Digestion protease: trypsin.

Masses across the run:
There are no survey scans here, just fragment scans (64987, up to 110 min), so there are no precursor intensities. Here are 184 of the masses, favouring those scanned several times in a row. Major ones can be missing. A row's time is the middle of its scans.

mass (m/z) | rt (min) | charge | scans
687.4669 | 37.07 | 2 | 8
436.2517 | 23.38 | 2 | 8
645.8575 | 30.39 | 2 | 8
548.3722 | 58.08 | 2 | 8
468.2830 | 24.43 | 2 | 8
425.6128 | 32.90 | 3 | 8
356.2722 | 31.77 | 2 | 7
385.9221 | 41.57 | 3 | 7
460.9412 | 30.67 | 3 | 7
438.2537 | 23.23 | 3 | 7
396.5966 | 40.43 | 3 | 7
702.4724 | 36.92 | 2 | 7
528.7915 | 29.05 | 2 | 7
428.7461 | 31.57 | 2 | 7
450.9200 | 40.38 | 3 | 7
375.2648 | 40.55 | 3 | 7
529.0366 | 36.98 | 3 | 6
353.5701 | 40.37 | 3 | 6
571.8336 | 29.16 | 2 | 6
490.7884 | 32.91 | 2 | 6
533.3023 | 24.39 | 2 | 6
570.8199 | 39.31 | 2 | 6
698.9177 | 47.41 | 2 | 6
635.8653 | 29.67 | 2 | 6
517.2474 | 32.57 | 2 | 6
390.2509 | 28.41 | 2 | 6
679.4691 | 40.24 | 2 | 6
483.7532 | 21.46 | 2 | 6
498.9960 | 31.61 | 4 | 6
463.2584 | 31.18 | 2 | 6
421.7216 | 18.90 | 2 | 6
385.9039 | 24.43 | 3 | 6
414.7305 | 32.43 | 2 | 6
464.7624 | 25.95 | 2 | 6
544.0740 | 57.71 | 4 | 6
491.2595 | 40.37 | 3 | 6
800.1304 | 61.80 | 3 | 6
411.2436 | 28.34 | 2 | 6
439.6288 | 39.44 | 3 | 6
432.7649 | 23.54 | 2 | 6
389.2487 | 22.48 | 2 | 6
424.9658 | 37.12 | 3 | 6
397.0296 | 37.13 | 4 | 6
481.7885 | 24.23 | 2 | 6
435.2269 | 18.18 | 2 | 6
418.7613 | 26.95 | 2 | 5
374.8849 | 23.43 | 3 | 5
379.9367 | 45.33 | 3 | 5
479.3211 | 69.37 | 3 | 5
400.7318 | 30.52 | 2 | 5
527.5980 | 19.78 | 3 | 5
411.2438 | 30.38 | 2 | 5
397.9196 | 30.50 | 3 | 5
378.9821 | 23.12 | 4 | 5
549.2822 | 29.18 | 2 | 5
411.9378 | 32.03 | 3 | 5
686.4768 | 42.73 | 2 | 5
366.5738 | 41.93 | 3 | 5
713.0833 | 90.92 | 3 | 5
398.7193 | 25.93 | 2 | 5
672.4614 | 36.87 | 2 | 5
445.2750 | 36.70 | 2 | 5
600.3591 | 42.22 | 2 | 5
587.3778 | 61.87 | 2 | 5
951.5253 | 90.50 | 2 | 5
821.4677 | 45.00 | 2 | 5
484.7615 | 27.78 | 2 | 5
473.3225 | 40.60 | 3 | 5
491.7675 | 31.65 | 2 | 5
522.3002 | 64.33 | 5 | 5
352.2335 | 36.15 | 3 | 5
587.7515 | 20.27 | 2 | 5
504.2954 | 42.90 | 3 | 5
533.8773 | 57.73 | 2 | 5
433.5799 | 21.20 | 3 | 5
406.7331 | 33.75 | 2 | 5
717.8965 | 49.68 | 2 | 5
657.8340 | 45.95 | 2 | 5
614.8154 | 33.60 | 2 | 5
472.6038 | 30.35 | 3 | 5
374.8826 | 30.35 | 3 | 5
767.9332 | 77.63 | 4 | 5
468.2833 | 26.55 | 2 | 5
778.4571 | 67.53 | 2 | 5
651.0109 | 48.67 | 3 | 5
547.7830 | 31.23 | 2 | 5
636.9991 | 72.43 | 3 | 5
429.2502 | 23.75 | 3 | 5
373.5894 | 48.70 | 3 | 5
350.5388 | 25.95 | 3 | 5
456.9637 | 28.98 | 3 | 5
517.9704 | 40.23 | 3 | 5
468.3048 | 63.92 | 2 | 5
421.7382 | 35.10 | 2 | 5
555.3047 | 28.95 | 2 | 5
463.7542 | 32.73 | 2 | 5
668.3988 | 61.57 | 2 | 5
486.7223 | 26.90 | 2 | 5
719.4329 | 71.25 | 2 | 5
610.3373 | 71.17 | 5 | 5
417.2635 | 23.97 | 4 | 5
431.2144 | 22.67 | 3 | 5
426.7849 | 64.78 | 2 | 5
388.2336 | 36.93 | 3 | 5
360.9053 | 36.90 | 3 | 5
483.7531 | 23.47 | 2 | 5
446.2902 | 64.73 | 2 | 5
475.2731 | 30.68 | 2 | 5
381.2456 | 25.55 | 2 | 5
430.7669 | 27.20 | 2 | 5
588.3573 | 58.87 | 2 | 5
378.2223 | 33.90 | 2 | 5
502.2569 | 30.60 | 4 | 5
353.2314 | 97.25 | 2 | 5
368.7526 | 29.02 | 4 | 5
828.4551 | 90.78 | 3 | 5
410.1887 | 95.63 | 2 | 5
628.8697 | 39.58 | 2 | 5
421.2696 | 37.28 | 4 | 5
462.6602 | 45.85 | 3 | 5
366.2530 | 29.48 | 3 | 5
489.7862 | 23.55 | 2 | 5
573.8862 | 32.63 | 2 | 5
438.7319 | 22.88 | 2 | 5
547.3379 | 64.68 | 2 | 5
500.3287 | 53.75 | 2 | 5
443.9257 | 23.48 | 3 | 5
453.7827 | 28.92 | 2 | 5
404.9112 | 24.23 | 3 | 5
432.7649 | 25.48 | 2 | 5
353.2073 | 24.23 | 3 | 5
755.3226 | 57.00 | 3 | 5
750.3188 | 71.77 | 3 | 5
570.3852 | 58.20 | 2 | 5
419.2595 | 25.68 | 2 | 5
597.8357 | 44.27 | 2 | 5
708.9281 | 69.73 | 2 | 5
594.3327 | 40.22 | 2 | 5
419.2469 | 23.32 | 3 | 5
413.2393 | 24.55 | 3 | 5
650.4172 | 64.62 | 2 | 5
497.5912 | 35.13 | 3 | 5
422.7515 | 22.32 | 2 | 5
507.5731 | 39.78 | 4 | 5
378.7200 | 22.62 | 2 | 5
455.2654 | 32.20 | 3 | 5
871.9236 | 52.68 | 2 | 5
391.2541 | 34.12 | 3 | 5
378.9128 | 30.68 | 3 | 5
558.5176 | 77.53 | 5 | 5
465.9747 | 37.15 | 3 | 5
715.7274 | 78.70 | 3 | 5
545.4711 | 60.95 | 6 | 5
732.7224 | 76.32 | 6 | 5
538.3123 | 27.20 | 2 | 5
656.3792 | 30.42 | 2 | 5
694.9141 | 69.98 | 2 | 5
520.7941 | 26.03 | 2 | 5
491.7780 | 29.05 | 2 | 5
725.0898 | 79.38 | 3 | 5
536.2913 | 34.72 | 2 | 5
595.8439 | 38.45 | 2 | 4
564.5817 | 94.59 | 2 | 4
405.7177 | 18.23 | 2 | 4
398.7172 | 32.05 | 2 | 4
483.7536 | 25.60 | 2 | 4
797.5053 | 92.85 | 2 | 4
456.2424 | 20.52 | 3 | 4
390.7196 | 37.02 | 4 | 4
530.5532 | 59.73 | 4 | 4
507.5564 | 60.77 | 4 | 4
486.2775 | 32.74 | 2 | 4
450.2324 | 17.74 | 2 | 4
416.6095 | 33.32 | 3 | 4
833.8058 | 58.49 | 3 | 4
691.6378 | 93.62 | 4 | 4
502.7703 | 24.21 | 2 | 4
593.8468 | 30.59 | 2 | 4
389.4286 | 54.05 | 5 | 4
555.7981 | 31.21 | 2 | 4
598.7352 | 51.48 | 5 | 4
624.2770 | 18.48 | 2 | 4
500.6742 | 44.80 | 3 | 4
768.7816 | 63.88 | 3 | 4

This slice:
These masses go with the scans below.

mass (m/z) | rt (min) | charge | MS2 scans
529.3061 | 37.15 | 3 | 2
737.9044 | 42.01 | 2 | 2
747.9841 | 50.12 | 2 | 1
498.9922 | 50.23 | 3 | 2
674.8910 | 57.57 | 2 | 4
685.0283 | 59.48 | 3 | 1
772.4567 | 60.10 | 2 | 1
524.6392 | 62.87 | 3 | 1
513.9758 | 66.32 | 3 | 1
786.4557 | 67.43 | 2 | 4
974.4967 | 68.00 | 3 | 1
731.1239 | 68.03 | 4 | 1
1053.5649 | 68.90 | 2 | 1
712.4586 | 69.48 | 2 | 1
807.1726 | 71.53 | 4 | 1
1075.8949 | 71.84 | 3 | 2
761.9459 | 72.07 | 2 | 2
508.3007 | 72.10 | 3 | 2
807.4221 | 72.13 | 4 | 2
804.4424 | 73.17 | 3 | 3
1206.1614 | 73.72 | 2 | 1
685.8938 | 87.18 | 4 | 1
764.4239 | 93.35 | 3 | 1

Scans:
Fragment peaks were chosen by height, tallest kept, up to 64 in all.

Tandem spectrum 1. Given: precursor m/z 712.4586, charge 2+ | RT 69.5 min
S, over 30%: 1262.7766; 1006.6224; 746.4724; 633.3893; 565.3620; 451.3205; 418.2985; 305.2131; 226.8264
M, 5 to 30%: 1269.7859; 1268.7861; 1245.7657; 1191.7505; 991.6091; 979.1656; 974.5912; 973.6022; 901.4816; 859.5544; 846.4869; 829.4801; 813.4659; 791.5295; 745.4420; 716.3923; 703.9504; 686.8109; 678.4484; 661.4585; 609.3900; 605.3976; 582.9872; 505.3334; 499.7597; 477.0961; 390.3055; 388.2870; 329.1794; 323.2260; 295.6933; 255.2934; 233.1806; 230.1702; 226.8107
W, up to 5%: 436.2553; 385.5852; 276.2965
Ion assignments:
305.2131 → whole tag
329.1794 → internal SQL
390.3055 → a1
418.2985 → b1
451.3205 → y1
505.3334 → b2
565.3620 → y2
605.3976 → a3
633.3893 → b3
678.4484 → y3
703.9504 → parent-NH3²⁺
746.4724 → b4
791.5295 → y4
859.5544 → b5
973.6022 → b6
1006.6224 → y6
Top candidate: [TMTpro]-ISQLINK[TMTpro]
Reliability: 98%
Lower-ranked matches: n/a

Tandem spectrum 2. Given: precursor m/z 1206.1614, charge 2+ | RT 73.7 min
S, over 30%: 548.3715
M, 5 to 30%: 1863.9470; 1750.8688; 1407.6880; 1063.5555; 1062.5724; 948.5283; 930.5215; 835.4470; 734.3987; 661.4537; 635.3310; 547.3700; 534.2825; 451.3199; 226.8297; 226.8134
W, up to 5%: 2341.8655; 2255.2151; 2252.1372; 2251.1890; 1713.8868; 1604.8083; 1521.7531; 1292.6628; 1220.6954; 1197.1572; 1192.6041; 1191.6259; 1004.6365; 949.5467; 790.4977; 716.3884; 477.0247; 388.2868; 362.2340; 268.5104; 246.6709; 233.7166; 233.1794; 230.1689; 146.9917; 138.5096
Ion assignments:
362.2340 → b1
451.3199 → y1
534.2825 → b3
548.3715 → y2
635.3310 → b4
661.4537 → y3
716.3884 → b5-H2O
734.3987 → b5
790.4977 → y4
835.4470 → b6
930.5215 → b7-H2O
948.5283 → b7
1004.6365 → y6
1062.5724 → b8
1191.6259 → b9
1197.1572 → parent-H2O²⁺
1220.6954 → y8
1292.6628 → b10
1407.6880 → b11
1604.8083 → b13-NH3
1750.8688 → b14
1863.9470 → b15
Top candidate: [TMTpro]-GGDTVTLNETDLTQ[Deamidated]IPK[TMTpro]
Reliability: 98%
Lower-ranked matches: n/a

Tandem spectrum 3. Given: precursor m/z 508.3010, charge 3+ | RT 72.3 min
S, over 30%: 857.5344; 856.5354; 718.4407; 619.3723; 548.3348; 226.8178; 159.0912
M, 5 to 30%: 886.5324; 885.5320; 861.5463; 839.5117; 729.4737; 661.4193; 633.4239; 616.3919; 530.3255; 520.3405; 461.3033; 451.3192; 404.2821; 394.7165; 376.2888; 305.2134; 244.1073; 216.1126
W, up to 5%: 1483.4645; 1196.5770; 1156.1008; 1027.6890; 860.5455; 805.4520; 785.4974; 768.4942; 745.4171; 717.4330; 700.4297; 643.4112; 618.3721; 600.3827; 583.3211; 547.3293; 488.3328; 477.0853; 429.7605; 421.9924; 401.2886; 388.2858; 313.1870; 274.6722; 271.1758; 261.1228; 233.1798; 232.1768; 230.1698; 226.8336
Ion assignments:
159.0912 → W immonium
216.1126 → internal GW-CO
244.1073 → internal GW
274.6722 → y2²⁺
305.2134 → whole tag
376.2888 → a1
394.7165 → y4-NH3²⁺
404.2821 → b1
451.3192 → y1
461.3033 → b2
520.3405 → a3
530.3255 → b3-H2O
548.3348 → b3
619.3723 → y3
633.4239 → a4
643.4112 → b4-H2O
661.4193 → b4
700.4297 → b5-H2O
718.4407 → b5
805.4520 → y4
Top candidate: [TMTpro]-VGSLGWAN[Ammonia-loss]K[TMTpro]
Reliability: 70%
Lower-ranked matches: n/a

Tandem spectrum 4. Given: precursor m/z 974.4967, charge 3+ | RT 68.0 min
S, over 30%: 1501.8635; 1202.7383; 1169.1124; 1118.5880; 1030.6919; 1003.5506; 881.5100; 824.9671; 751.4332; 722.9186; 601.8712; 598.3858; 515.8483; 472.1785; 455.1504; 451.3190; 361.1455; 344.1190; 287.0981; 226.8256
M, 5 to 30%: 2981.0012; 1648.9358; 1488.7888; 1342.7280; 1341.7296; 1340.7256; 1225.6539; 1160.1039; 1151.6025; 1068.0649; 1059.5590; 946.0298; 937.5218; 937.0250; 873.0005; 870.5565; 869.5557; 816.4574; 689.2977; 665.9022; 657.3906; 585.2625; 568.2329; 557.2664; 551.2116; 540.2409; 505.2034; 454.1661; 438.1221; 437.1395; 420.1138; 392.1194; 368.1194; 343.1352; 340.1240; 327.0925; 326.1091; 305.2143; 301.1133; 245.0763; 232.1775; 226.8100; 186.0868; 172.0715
Ion assignments:
172.0715 → b2
186.0868 → internal GQ
245.0763 → internal ED
287.0981 → b3
301.1133 → internal DGQ
305.2143 → whole tag
326.1091 → b4-H2O
327.0925 → b4-NH3
344.1190 → b4
451.3190 → y1
454.1661 → b5-H2O
455.1504 → b5-NH3
472.1785 → b5
515.8483 → y3²⁺
557.2664 → a6
568.2329 → b6-NH3
585.2625 → b6
598.3858 → y2
601.8712 → y5²⁺
657.3906 → y6-NH3²⁺
665.9022 → y6²⁺
722.9186 → y7²⁺
751.4332 → y8²⁺
816.4574 → y9-NH3²⁺
824.9671 → y9²⁺
873.0005 → y10-NH3²⁺
881.5100 → y10²⁺
937.0250 → y11-H2O²⁺
937.5218 → y11-NH3²⁺
946.0298 → y11²⁺
1003.5506 → y12²⁺
1030.6919 → y3
1059.5590 → y13-NH3²⁺
1068.0649 → y13²⁺
1118.5880 → y14²⁺
1160.1039 → y15-H2O²⁺
1169.1124 → y15²⁺
1202.7383 → y5
1225.6539 → y16²⁺
1501.8635 → y8
1648.9358 → y9
Top candidate: NGDGQITTEDELFGNQGDK[TMTpro]FK[TMTpro]
Reliability: 99%
Lower-ranked matches: n/a

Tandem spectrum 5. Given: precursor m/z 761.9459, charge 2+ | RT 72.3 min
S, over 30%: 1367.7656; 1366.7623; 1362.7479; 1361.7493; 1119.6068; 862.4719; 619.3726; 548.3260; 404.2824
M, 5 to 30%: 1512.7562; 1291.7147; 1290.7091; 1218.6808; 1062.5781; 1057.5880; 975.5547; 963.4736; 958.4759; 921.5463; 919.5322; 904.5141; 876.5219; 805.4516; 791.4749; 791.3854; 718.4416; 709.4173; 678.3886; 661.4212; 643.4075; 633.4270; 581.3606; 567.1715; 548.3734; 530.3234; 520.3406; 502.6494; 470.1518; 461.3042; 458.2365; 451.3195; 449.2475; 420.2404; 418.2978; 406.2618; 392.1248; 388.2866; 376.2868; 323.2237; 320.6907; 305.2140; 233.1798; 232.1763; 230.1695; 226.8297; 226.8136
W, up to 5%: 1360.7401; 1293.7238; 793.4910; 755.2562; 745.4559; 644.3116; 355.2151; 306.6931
Ion assignments:
305.2140 → whole tag
376.2868 → a1
404.2824 → b1
451.3195 → y1
461.3042 → b2
520.3406 → a3
530.3234 → b3-H2O
619.3726 → y3
633.4270 → a4
643.4075 → b4-H2O
661.4212 → b4
718.4416 → b5
805.4516 → y4
862.4719 → y5
876.5219 → a6
904.5141 → b6
975.5547 → b7
1119.6068 → y8
Top candidate: [TMTpro]-VGSLGWAN[Ammonia-loss]K[TMTpro]
Reliability: 70%
Lower-ranked matches: n/a

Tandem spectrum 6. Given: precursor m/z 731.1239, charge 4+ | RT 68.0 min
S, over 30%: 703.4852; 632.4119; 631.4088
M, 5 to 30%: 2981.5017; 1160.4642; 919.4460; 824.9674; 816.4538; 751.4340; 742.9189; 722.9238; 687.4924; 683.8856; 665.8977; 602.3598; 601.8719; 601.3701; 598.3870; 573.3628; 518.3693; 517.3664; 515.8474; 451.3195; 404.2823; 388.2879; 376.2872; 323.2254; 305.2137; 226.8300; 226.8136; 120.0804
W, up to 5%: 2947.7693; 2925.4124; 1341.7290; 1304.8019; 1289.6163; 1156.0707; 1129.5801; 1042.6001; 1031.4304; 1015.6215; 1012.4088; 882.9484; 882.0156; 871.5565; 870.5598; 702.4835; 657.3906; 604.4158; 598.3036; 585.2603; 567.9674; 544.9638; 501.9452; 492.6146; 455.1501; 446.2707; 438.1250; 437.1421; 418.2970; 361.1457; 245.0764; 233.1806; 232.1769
The same neutral mass as scan 4, in a different charge state and at about the same time. The peaks in common include scan 4's y1, y2, y3²⁺, y5²⁺, y6²⁺, y7²⁺, y8²⁺ and y9²⁺.
Ion assignments:
120.0804 → F immonium
305.2137 → whole tag
451.3195 → y1
455.1501 → b5-NH3
515.8474 → y3²⁺
573.3628 → y4²⁺
585.2603 → b6
598.3870 → y2
601.8719 → y5²⁺
657.3906 → y6-NH3²⁺
665.8977 → y6²⁺
722.9238 → y7²⁺
742.9189 → y8-NH3²⁺
751.4340 → y8²⁺
816.4538 → y9-NH3²⁺
824.9674 → y9²⁺
1031.4304 → b10
1160.4642 → b11
Top candidate: NGDGQITTEDELFGNQGDK[TMTpro]FK[TMTpro]
Reliability: 99%
Lower-ranked matches: n/a

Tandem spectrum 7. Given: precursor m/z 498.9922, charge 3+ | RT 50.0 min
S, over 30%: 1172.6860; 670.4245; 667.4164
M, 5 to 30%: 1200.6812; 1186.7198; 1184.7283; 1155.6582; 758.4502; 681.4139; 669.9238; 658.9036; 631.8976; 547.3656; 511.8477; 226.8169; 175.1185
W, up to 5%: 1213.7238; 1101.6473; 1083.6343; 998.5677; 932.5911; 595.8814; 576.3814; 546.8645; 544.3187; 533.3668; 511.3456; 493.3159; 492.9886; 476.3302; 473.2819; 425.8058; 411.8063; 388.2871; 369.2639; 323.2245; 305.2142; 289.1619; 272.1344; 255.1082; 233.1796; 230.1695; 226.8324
Ion assignments:
175.1185 → y1
272.1344 → y2-NH3
289.1619 → y2
305.2142 → whole tag
369.2639 → b1²⁺
425.8058 → b2²⁺
473.2819 → y4
476.3302 → b3²⁺
492.9886 → parent-H2O³⁺
493.3159 → parent-NH3³⁺
511.8477 → b4²⁺
544.3187 → y5
547.3656 → b5²⁺
758.4502 → y7
Top candidate: [TMTpro]-K[TMTpro]LTAAINR
Reliability: 99%
Lower-ranked matches: n/a

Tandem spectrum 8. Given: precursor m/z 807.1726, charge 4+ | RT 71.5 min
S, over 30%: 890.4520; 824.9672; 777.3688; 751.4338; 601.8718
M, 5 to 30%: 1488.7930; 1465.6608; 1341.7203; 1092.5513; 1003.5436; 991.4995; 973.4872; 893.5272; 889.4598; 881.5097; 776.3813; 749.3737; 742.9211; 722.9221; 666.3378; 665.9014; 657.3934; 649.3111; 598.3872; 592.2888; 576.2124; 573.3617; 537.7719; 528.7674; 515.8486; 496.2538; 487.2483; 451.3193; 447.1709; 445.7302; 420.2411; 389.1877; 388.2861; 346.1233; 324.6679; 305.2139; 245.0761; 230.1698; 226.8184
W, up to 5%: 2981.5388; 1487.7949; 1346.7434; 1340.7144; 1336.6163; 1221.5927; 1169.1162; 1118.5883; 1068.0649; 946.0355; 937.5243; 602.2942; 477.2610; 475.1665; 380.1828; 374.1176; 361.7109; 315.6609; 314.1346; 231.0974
Relative to scan 4, the neutral mass is about 304.19 Da heavier. The peaks in common include scan 4's y8²⁺, y9²⁺, y10²⁺, y11²⁺, y12²⁺, y13²⁺, y14²⁺ and y15²⁺. Moved by the same mass: that scan's b5 to 776.3813, b6 to 889.4598.
Ion assignments:
305.2139 → whole tag
346.1233 → internal TED
374.1176 → internal EDE
447.1709 → internal TTED
451.3193 → y1
475.1665 → internal TEDE
515.8486 → y3²⁺
573.3617 → y4²⁺
598.3872 → y2
601.8718 → y5²⁺
657.3934 → y6-NH3²⁺
665.9014 → y6²⁺
722.9221 → y7²⁺
742.9211 → y8-NH3²⁺
751.4338 → y8²⁺
776.3813 → b5
824.9672 → y9²⁺
881.5097 → y10²⁺
889.4598 → b6
937.5243 → y11-NH3²⁺
946.0355 → y11²⁺
973.4872 → b7-NH3
1003.5436 → y12²⁺
1068.0649 → y13²⁺
1118.5883 → y14²⁺
1169.1162 → y15²⁺
Top candidate: [TMTpro]-NGDGQITTEDELFGNQGDK[TMTpro]FK[TMTpro]
Reliability: 99%
Lower-ranked matches: n/a

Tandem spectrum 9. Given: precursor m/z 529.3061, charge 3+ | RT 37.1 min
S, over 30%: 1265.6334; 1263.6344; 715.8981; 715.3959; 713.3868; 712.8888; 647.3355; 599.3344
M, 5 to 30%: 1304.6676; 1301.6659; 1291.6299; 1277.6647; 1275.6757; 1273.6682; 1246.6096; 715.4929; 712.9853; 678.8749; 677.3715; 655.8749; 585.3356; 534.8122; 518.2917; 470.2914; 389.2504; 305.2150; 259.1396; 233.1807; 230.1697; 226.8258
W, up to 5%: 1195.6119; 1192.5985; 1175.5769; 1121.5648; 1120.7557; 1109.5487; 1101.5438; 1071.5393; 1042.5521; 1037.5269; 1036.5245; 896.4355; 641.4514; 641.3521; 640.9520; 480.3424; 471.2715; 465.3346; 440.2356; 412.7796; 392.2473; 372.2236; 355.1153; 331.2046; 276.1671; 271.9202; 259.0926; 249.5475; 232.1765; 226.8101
Ion assignments:
259.1396 → y2-NH3
276.1671 → y2
305.2150 → whole tag
372.2236 → y3-NH3
389.2504 → y3
392.2473 → b1
412.7796 → b2²⁺
470.2914 → b3²⁺
518.2917 → y4
534.8122 → b4²⁺
599.3344 → b5²⁺
647.3355 → y5
655.8749 → b6²⁺
Top candidate: [TMTpro]-SK[TMTpro]DEELTR
Reliability: 99%
Lower-ranked matches: n/a

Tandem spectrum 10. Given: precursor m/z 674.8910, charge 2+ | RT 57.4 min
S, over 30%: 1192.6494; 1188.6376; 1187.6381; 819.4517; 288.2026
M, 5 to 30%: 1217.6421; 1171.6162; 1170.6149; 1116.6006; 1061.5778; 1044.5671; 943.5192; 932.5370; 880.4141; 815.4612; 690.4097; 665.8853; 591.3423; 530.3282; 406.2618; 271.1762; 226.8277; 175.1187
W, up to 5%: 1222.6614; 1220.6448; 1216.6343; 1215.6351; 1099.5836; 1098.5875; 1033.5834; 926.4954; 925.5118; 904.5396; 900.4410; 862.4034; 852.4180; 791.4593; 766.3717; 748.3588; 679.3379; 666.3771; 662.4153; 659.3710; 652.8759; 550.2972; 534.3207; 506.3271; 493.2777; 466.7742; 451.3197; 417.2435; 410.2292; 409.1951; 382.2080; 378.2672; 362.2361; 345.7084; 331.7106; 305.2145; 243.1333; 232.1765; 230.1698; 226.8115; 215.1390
Ion assignments:
175.1187 → y1
271.1762 → y2-NH3
288.2026 → y2
305.2145 → whole tag
378.2672 → a1
406.2618 → b1
417.2435 → y3
506.3271 → a2
530.3282 → y4
534.3207 → b2
591.3423 → b3
659.3710 → y5
662.4153 → a4
665.8853 → parent-H2O²⁺
666.3771 → parent-NH3²⁺
690.4097 → b4
791.4593 → a5
815.4612 → y7
819.4517 → b5
904.5396 → a6
925.5118 → y8-H2O
926.4954 → y8-NH3
932.5370 → b6
943.5192 → y8
1033.5834 → a7
1061.5778 → b7
Top candidate: [TMTpro]-TQGVELEIR
Reliability: 99%
Lower-ranked matches: n/a

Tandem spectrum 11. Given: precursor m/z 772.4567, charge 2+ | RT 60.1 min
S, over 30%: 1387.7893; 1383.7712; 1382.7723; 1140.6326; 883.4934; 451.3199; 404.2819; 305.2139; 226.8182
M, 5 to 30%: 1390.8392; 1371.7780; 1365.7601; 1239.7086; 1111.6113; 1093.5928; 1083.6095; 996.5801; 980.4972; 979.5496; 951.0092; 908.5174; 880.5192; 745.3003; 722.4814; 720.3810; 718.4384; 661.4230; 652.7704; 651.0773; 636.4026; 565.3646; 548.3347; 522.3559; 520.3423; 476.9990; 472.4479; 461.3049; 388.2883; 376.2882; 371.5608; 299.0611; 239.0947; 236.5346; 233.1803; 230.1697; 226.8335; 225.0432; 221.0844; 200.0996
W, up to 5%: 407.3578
Ion assignments:
305.2139 → whole tag
376.2882 → a1
404.2819 → b1
451.3199 → y1
461.3049 → b2
520.3423 → a3
548.3347 → b3
565.3646 → y2
636.4026 → y3
661.4230 → b4
718.4384 → b5
880.5192 → a6
883.4934 → y5
908.5174 → b6
979.5496 → b7
996.5801 → y6
1083.6095 → y7
1093.5928 → b8
1140.6326 → y8
Top candidate: [TMTpro]-VGSLGW[Trp->Kynurenin]ANK[TMTpro]
Reliability: 90%
Lower-ranked matches: n/a

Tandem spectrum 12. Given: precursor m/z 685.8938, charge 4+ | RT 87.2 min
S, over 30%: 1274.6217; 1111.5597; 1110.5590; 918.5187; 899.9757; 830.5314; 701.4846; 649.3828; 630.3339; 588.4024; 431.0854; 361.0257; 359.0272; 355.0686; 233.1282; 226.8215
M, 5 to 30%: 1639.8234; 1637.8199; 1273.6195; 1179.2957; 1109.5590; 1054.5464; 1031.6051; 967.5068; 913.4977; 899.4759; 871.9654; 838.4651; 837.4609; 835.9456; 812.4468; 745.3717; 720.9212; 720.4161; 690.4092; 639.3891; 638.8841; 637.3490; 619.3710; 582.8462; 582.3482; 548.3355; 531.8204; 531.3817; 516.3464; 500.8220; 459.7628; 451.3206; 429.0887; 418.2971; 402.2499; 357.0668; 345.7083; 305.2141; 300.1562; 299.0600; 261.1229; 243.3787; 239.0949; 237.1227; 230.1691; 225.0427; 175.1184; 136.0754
Ion assignments:
136.0754 → Y immonium
175.1184 → y1
300.1562 → internal GLE
305.2141 → whole tag
418.2971 → b1
531.3817 → b2
531.8204 → y6²⁺
582.3482 → y7²⁺
582.8462 → y7²⁺ M+1
588.4024 → b3
630.3339 → y5
638.8841 → y8²⁺
639.3891 → y8²⁺ M+1
701.4846 → b4
720.4161 → y9²⁺
830.5314 → b5
899.4759 → y13²⁺
Top candidate: [TMTpro]-ILGLEIGADDYITK[TMTpro]PFNPR
Reliability: 99%
Lower-ranked matches: n/a

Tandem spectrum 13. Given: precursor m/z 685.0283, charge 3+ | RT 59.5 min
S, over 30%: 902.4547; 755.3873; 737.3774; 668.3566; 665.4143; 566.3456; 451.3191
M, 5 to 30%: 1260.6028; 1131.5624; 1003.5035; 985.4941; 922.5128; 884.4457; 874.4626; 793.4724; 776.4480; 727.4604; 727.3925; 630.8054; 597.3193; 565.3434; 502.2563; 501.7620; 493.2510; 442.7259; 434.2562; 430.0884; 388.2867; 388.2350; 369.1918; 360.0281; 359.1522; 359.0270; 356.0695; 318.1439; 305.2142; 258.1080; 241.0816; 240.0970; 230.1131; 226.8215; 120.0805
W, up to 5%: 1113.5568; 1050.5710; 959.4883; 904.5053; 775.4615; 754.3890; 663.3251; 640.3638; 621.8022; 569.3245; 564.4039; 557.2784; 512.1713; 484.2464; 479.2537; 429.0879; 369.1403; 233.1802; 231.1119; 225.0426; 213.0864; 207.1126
Ion assignments:
120.0805 → F immonium
230.1131 → internal TQ
240.0970 → internal QE-H2O
258.1080 → internal QE
305.2142 → whole tag
388.2350 → y4-H2O²⁺
434.2562 → b1
451.3191 → y1
566.3456 → y2
569.3245 → a2
597.3193 → b2
640.3638 → a3
665.4143 → y3
668.3566 → b3
727.3925 → a4
737.3774 → b4-H2O
755.3873 → b4
775.4615 → y4-H2O
776.4480 → y4-NH3
793.4724 → y4
874.4626 → a5
884.4457 → b5-H2O
902.4547 → b5
904.5053 → y5-H2O
922.5128 → y5
985.4941 → b6-H2O
1003.5035 → b6
1050.5710 → y6
1113.5568 → b7-H2O
1131.5624 → b7
1260.6028 → b8
Top candidate: [TMTpro]-EYASFTQEQVDK[TMTpro]
Reliability: 99%
Lower-ranked matches: n/a

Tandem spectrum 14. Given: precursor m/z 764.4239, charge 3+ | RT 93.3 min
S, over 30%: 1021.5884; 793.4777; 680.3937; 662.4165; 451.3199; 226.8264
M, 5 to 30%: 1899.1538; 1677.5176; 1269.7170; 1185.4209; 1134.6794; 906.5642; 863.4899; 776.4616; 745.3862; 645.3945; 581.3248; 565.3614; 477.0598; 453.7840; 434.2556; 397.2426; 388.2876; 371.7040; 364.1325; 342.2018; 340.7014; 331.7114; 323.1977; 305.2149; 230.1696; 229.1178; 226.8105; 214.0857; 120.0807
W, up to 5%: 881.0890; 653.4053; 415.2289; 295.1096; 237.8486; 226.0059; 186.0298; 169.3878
Ion assignments:
120.0807 → F immonium
229.1178 → internal LD
295.1096 → internal FM[Oxidation]
305.2149 → whole tag
323.1977 → y3-NH3²⁺
331.7114 → y3²⁺
342.2018 → internal LLD
434.2556 → b1
451.3199 → y1
565.3614 → y2
581.3248 → b2
645.3945 → y3-NH3
662.4165 → y3
680.3937 → b3
776.4616 → y4
793.4777 → b4
863.4899 → y5
906.5642 → b5
1021.5884 → b6
1134.6794 → b7
Top candidate: [TMTpro]-EFVLLDLFM[Oxidation]SNPNK[TMTpro]
Reliability: 99%
Lower-ranked matches: n/a

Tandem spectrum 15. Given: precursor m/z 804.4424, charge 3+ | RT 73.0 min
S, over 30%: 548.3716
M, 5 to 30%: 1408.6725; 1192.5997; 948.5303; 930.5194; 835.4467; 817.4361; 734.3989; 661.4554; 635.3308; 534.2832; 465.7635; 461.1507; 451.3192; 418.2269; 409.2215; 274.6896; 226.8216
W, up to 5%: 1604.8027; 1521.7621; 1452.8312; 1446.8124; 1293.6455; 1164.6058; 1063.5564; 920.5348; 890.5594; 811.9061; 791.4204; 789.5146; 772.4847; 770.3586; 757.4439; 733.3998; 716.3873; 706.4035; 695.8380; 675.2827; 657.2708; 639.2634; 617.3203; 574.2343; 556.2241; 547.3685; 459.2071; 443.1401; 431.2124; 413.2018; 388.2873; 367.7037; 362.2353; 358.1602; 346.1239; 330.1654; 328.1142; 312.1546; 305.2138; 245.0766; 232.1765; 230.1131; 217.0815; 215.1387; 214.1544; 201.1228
Same neutral mass as scan 2, at another charge. A modification may sit on another residue here, which would move the fragments between the two sites. Shared peaks include that scan's b3, b4, b5, b6, b7, y1, y2 and y3.
Ion assignments:
201.1228 → internal TV
215.1387 → internal TL
217.0815 → internal DT
230.1131 → internal TQ
245.0766 → internal N[Deamidated]E
274.6896 → y2²⁺
305.2138 → whole tag
312.1546 → internal TLN[Deamidated]-H2O
328.1142 → internal N[Deamidated]ET-H2O
330.1654 → internal TLN[Deamidated]
346.1239 → internal N[Deamidated]ET
358.1602 → internal LN[Deamidated]E
362.2353 → b1
431.2124 → internal TDLT
451.3192 → y1
459.2071 → internal TLN[Deamidated]E
461.1507 → internal N[Deamidated]ETD
534.2832 → b3
548.3716 → y2
617.3203 → b4-H2O
635.3308 → b4
661.4554 → y3
706.4035 → a5
716.3873 → b5-H2O
734.3989 → b5
772.4847 → y4-NH3
789.5146 → y4
817.4361 → b6-H2O
835.4467 → b6
890.5594 → y5
920.5348 → a7
930.5194 → b7-H2O
948.5303 → b7
1063.5564 → b8
1164.6058 → a9
1192.5997 → b9
1293.6455 → b10
1408.6725 → b11
1521.7621 → b12
1604.8027 → b13-H2O
Top candidate: [TMTpro]-GGDTVTLN[Deamidated]ETDLTQIPK[TMTpro]
Reliability: 99%
Lower-ranked matches: n/a

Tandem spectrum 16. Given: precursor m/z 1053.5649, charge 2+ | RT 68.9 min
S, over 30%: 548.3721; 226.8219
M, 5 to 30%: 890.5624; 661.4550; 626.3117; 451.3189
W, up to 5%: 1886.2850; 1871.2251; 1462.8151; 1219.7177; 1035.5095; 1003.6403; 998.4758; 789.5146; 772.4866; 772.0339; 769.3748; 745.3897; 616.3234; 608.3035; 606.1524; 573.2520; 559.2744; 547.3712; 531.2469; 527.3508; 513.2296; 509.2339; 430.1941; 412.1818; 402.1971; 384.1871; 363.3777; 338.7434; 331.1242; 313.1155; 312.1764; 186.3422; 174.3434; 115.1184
Compared with scan 15, this peptide measures about 305.19 Da lighter. Shared peaks include that scan's y1, y2, y3, y4 and y5.
Ion assignments:
313.1155 → b4-H2O
331.1242 → b4
402.1971 → a5
412.1818 → b5-H2O
430.1941 → b5
451.3189 → y1
513.2296 → b6-H2O
548.3721 → y2
626.3117 → b7-H2O
661.4550 → y3
772.4866 → y4-NH3
789.5146 → y4
890.5624 → y5
1003.6403 → y6
1219.7177 → y8
1462.8151 → y10
Top candidate: GGDTVTLNETDLTQIPK[TMTpro]
Reliability: 99%
Lower-ranked matches: n/a

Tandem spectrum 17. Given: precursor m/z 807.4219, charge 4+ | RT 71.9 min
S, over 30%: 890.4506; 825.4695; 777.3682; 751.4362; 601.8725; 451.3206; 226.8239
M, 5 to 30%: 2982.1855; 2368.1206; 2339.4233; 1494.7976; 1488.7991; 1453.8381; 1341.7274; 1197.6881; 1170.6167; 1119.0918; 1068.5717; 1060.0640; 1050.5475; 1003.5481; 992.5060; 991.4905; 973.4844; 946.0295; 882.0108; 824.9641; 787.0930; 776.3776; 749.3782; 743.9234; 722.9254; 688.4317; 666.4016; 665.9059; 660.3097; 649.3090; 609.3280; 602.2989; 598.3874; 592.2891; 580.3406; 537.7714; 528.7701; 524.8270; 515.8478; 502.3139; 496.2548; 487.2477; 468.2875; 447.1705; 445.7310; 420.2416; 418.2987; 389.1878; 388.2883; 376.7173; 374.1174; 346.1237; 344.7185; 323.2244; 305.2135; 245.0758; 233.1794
Compared with scan 8, this peptide measures about 1.00 Da heavier. Shared peaks include scan 8's y3²⁺, y5²⁺, y6²⁺, y7²⁺, y8²⁺, y9²⁺, y11²⁺ and y12²⁺. Moved by the same mass: scan 8's b5 to 777.3682, b6 to 890.4506.
Ion assignments:
245.0758 → internal ED
305.2135 → whole tag
346.1237 → internal TED
374.1174 → internal EDE
420.2416 → b1
447.1705 → internal TTED
451.3206 → y1
515.8478 → y3²⁺
592.2891 → b3
598.3874 → y2
601.8725 → y5²⁺
649.3090 → b4
665.9059 → y6²⁺
722.9254 → y7²⁺
749.3782 → a5
751.4362 → y8²⁺
777.3682 → b5
824.9641 → y9²⁺
825.4695 → y9²⁺ M+1
890.4506 → b6
946.0295 → y11²⁺
973.4844 → b7-H2O
991.4905 → b7
1003.5481 → y12²⁺
Top candidate: [TMTpro]-N[Deamidated]GDGQITTEDELFGNQGDK[TMTpro]FK[TMTpro]
Reliability: 99%
Lower-ranked matches: n/a

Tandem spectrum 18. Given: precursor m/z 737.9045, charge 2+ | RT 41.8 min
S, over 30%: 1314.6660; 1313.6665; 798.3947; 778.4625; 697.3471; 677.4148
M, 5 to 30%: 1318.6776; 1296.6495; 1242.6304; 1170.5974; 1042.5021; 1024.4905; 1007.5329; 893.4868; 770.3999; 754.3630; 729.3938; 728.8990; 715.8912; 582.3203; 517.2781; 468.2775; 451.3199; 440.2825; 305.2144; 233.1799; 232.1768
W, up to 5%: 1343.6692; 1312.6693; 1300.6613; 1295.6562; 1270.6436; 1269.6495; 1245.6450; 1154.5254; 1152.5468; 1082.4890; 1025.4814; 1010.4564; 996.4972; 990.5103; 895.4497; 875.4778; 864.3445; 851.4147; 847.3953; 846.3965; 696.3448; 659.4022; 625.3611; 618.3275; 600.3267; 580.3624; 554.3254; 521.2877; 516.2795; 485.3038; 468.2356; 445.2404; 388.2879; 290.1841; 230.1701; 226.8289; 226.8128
Ion assignments:
305.2144 → whole tag
440.2825 → a1
451.3199 → y1
468.2775 → b1
554.3254 → a2
580.3624 → y2
582.3203 → b2
659.4022 → y3-H2O
677.4148 → y3
697.3471 → b3
728.8990 → parent-H2O²⁺
729.3938 → parent-NH3²⁺
770.3999 → a4
778.4625 → y4
798.3947 → b4
875.4778 → y5-H2O
893.4868 → y5
895.4497 → b5
990.5103 → y6-NH3
996.4972 → a6
1007.5329 → y6
1024.4905 → b6
Top candidate: [TMTpro]-YNDTPEK[TMTpro]
Reliability: 99%
Lower-ranked matches: n/a

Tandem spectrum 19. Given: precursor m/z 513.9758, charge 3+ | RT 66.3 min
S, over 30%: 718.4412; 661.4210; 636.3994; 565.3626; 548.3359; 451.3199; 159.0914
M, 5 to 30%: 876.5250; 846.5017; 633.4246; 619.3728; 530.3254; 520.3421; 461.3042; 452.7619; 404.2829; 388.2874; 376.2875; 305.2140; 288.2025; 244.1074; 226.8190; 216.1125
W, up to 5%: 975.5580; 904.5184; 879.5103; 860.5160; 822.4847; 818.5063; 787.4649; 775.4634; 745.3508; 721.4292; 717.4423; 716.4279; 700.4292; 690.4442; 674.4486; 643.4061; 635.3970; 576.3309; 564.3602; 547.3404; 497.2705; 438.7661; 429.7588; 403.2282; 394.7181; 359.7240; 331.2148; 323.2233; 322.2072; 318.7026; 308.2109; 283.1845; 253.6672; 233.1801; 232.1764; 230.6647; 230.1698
Relative to scan 11, this peptide measures about 3.99 Da lighter. The peaks in common include that scan's b1, b2, b3, b4, b5, y1, y2 and y3. Moved by the same mass: scan 11's b6 to 904.5184, b7 to 975.5580.
Ion assignments:
159.0914 → W immonium
216.1125 → internal GW-CO
244.1074 → internal GW
283.1845 → y2²⁺
305.2140 → whole tag
318.7026 → y3²⁺
376.2875 → a1
403.2282 → y4-NH3²⁺
404.2829 → b1
451.3199 → y1
461.3042 → b2
520.3421 → a3
530.3254 → b3-H2O
548.3359 → b3
565.3626 → y2
619.3728 → y3-NH3
633.4246 → a4
636.3994 → y3
643.4061 → b4-H2O
661.4210 → b4
690.4442 → a5
700.4292 → b5-H2O
718.4412 → b5
822.4847 → y4
876.5250 → a6
904.5184 → b6
975.5580 → b7
Top candidate: [TMTpro]-VGSLGWANK[TMTpro]
Reliability: 99%
Lower-ranked matches: n/a

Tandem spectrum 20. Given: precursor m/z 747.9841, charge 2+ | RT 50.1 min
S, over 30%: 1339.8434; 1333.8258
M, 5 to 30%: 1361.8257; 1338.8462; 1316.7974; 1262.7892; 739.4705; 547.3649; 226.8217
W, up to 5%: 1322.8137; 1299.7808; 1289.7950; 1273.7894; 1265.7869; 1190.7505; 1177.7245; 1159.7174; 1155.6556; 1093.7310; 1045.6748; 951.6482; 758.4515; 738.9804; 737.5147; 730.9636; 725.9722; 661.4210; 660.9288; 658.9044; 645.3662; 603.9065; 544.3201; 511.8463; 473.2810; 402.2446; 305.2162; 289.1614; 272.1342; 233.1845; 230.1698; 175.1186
Same neutral mass as scan 7, in a different charge state and at about the same time. The peaks in common include scan 7's b4²⁺, b5²⁺, y1, y2, y4, y5 and y7.
Ion assignments:
175.1186 → y1
272.1342 → y2-NH3
289.1614 → y2
305.2162 → whole tag
402.2446 → y3
473.2810 → y4
511.8463 → b4²⁺
544.3201 → y5
547.3649 → b5²⁺
603.9065 → b6²⁺
645.3662 → y6
660.9288 → b7²⁺
737.5147 → b1
738.9804 → parent-H2O²⁺
739.4705 → parent-NH3²⁺
758.4515 → y7
951.6482 → b3
1093.7310 → b5
Top candidate: [TMTpro]-K[TMTpro]LTAAINR
Reliability: 99%
Lower-ranked matches: n/a

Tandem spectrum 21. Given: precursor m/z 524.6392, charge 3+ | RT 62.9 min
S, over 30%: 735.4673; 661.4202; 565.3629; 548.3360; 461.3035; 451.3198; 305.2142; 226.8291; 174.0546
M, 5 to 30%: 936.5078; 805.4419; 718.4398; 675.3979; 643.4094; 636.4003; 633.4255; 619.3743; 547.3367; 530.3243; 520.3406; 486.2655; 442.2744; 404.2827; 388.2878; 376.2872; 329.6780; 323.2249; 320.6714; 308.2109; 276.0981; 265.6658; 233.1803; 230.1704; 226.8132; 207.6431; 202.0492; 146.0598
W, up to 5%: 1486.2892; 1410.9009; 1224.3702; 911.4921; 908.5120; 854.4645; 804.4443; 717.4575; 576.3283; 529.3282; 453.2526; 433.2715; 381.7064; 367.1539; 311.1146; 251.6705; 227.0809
Compared with scan 19, this peptide measures about 31.99 Da heavier. Shared peaks include that scan's b1, b2, b3, b4, b5, y1, y2 and y3. Shifted by that mass: scan 19's b6 to 936.5078, y4 to 854.4645.
Ion assignments:
276.0981 → internal GW[Dioxidation]
305.2142 → whole tag
376.2872 → a1
404.2827 → b1
451.3198 → y1
461.3035 → b2
520.3406 → a3
530.3243 → b3-H2O
548.3360 → b3
565.3629 → y2
619.3743 → y3-NH3
633.4255 → a4
636.4003 → y3
643.4094 → b4-H2O
661.4202 → b4
718.4398 → b5
854.4645 → y4
908.5120 → a6
911.4921 → y5
936.5078 → b6
Top candidate: [TMTpro]-VGSLGW[Dioxidation]ANK[TMTpro]
Reliability: 90%
Lower-ranked matches: n/a

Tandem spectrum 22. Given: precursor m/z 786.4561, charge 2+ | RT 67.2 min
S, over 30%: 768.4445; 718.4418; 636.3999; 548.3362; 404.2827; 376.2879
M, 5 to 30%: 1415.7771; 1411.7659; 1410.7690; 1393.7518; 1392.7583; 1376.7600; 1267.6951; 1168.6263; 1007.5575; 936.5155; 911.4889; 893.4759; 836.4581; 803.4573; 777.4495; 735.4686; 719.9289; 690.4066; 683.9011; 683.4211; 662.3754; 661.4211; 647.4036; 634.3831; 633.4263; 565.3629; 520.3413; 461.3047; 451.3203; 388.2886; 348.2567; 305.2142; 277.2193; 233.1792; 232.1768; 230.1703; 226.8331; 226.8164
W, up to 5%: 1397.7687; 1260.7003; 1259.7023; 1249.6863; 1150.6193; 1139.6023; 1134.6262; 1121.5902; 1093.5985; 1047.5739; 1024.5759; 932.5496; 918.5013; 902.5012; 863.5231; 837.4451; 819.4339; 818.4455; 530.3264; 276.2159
Same neutral mass as scan 21, in a different charge state, but 4 min later. The peaks in common include scan 21's b3, b4, b5, b6, y1, y2, y3 and y5.
Ion assignments:
305.2142 → whole tag
376.2879 → a1
404.2827 → b1
451.3203 → y1
461.3047 → b2
520.3413 → a3
530.3264 → b3-H2O
548.3362 → b3
565.3629 → y2
633.4263 → a4
636.3999 → y3
661.4211 → b4
718.4418 → b5
777.4495 → parent-H2O²⁺
836.4581 → y4-H2O
837.4451 → y4-NH3
911.4889 → y5
918.5013 → b6-H2O
936.5155 → b6
1007.5575 → b7
1024.5759 → y6
1093.5985 → y7-H2O
1121.5902 → b8
1150.6193 → y8-H2O
1168.6263 → y8
Top candidate: [TMTpro]-VGSLGW[Dioxidation]ANK[TMTpro]
Reliability: 90%
Lower-ranked matches: n/a

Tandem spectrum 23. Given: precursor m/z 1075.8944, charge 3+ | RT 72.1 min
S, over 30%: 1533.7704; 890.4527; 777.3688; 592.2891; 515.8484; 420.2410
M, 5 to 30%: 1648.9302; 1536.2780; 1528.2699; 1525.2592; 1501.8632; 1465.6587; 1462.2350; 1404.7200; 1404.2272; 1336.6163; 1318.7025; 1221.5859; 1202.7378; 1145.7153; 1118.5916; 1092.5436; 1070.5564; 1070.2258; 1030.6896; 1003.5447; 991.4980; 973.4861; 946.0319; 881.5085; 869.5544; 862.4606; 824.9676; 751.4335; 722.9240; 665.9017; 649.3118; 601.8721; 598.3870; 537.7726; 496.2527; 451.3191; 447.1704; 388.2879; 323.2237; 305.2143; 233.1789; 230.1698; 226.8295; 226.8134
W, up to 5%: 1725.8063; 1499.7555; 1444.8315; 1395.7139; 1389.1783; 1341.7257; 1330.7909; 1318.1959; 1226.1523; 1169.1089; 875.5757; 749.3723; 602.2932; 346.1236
The same neutral mass as scan 8, at another charge. The peaks in common include that scan's y7²⁺, y8²⁺, y9²⁺, y10²⁺, y11²⁺, y12²⁺, y14²⁺ and y15²⁺.
Ion assignments:
305.2143 → whole tag
346.1236 → internal TED
447.1704 → internal TTED
451.3191 → y1
515.8484 → y3²⁺
598.3870 → y2
601.8721 → y5²⁺
665.9017 → y6²⁺
722.9240 → y7²⁺
751.4335 → y8²⁺
824.9676 → y9²⁺
881.5085 → y10²⁺
946.0319 → y11²⁺
973.4861 → b7-NH3
1003.5447 → y12²⁺
1030.6896 → y3
1070.2258 → parent-NH3³⁺
1070.5564 → parent-NH3³⁺ M+1
1118.5916 → y14²⁺
1145.7153 → y4
1169.1089 → y15²⁺
1202.7378 → y5
1318.1959 → y18²⁺
1318.7025 → y18²⁺ M+1
1330.7909 → y6
1395.7139 → y20-NH3²⁺
1404.2272 → y20²⁺
1404.7200 → y20²⁺ M+1
1444.8315 → y7
1501.8632 → y8
1648.9302 → y9
Top candidate: [TMTpro]-NGDGQITTEDELFGNQGDK[TMTpro]FK[TMTpro]
Reliability: 99%
Lower-ranked matches: n/a

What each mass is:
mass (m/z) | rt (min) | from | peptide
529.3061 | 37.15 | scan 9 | [TMTpro]-SK[TMTpro]DEELTR
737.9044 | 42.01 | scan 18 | [TMTpro]-YNDTPEK[TMTpro]
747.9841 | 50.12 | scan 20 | [TMTpro]-K[TMTpro]LTAAINR
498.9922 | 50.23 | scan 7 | [TMTpro]-K[TMTpro]LTAAINR
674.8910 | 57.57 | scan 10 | [TMTpro]-TQGVELEIR
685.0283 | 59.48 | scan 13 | [TMTpro]-EYASFTQEQVDK[TMTpro]
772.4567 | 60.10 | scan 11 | [TMTpro]-VGSLGW[Trp->Kynurenin]ANK[TMTpro]
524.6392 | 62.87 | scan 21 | [TMTpro]-VGSLGW[Dioxidation]ANK[TMTpro]
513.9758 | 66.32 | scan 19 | [TMTpro]-VGSLGWANK[TMTpro]
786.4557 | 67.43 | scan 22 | [TMTpro]-VGSLGW[Dioxidation]ANK[TMTpro]
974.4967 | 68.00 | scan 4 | NGDGQITTEDELFGNQGDK[TMTpro]FK[TMTpro]
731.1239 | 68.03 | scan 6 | NGDGQITTEDELFGNQGDK[TMTpro]FK[TMTpro]
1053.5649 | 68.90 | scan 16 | GGDTVTLNETDLTQIPK[TMTpro]
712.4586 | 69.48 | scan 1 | [TMTpro]-ISQLINK[TMTpro]
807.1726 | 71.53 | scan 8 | [TMTpro]-NGDGQITTEDELFGNQGDK[TMTpro]FK[TMTpro]
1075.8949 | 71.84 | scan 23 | [TMTpro]-NGDGQITTEDELFGNQGDK[TMTpro]FK[TMTpro]
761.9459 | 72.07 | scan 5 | [TMTpro]-VGSLGWAN[Ammonia-loss]K[TMTpro] (uncertain)
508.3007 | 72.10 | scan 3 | [TMTpro]-VGSLGWAN[Ammonia-loss]K[TMTpro] (uncertain)
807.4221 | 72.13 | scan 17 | [TMTpro]-N[Deamidated]GDGQITTEDELFGNQGDK[TMTpro]FK[TMTpro]
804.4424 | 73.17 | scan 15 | [TMTpro]-GGDTVTLN[Deamidated]ETDLTQIPK[TMTpro]
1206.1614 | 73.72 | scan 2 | [TMTpro]-GGDTVTLNETDLTQ[Deamidated]IPK[TMTpro]
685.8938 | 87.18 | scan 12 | [TMTpro]-ILGLEIGADDYITK[TMTpro]PFNPR
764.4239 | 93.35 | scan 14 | [TMTpro]-EFVLLDLFM[Oxidation]SNPNK[TMTpro]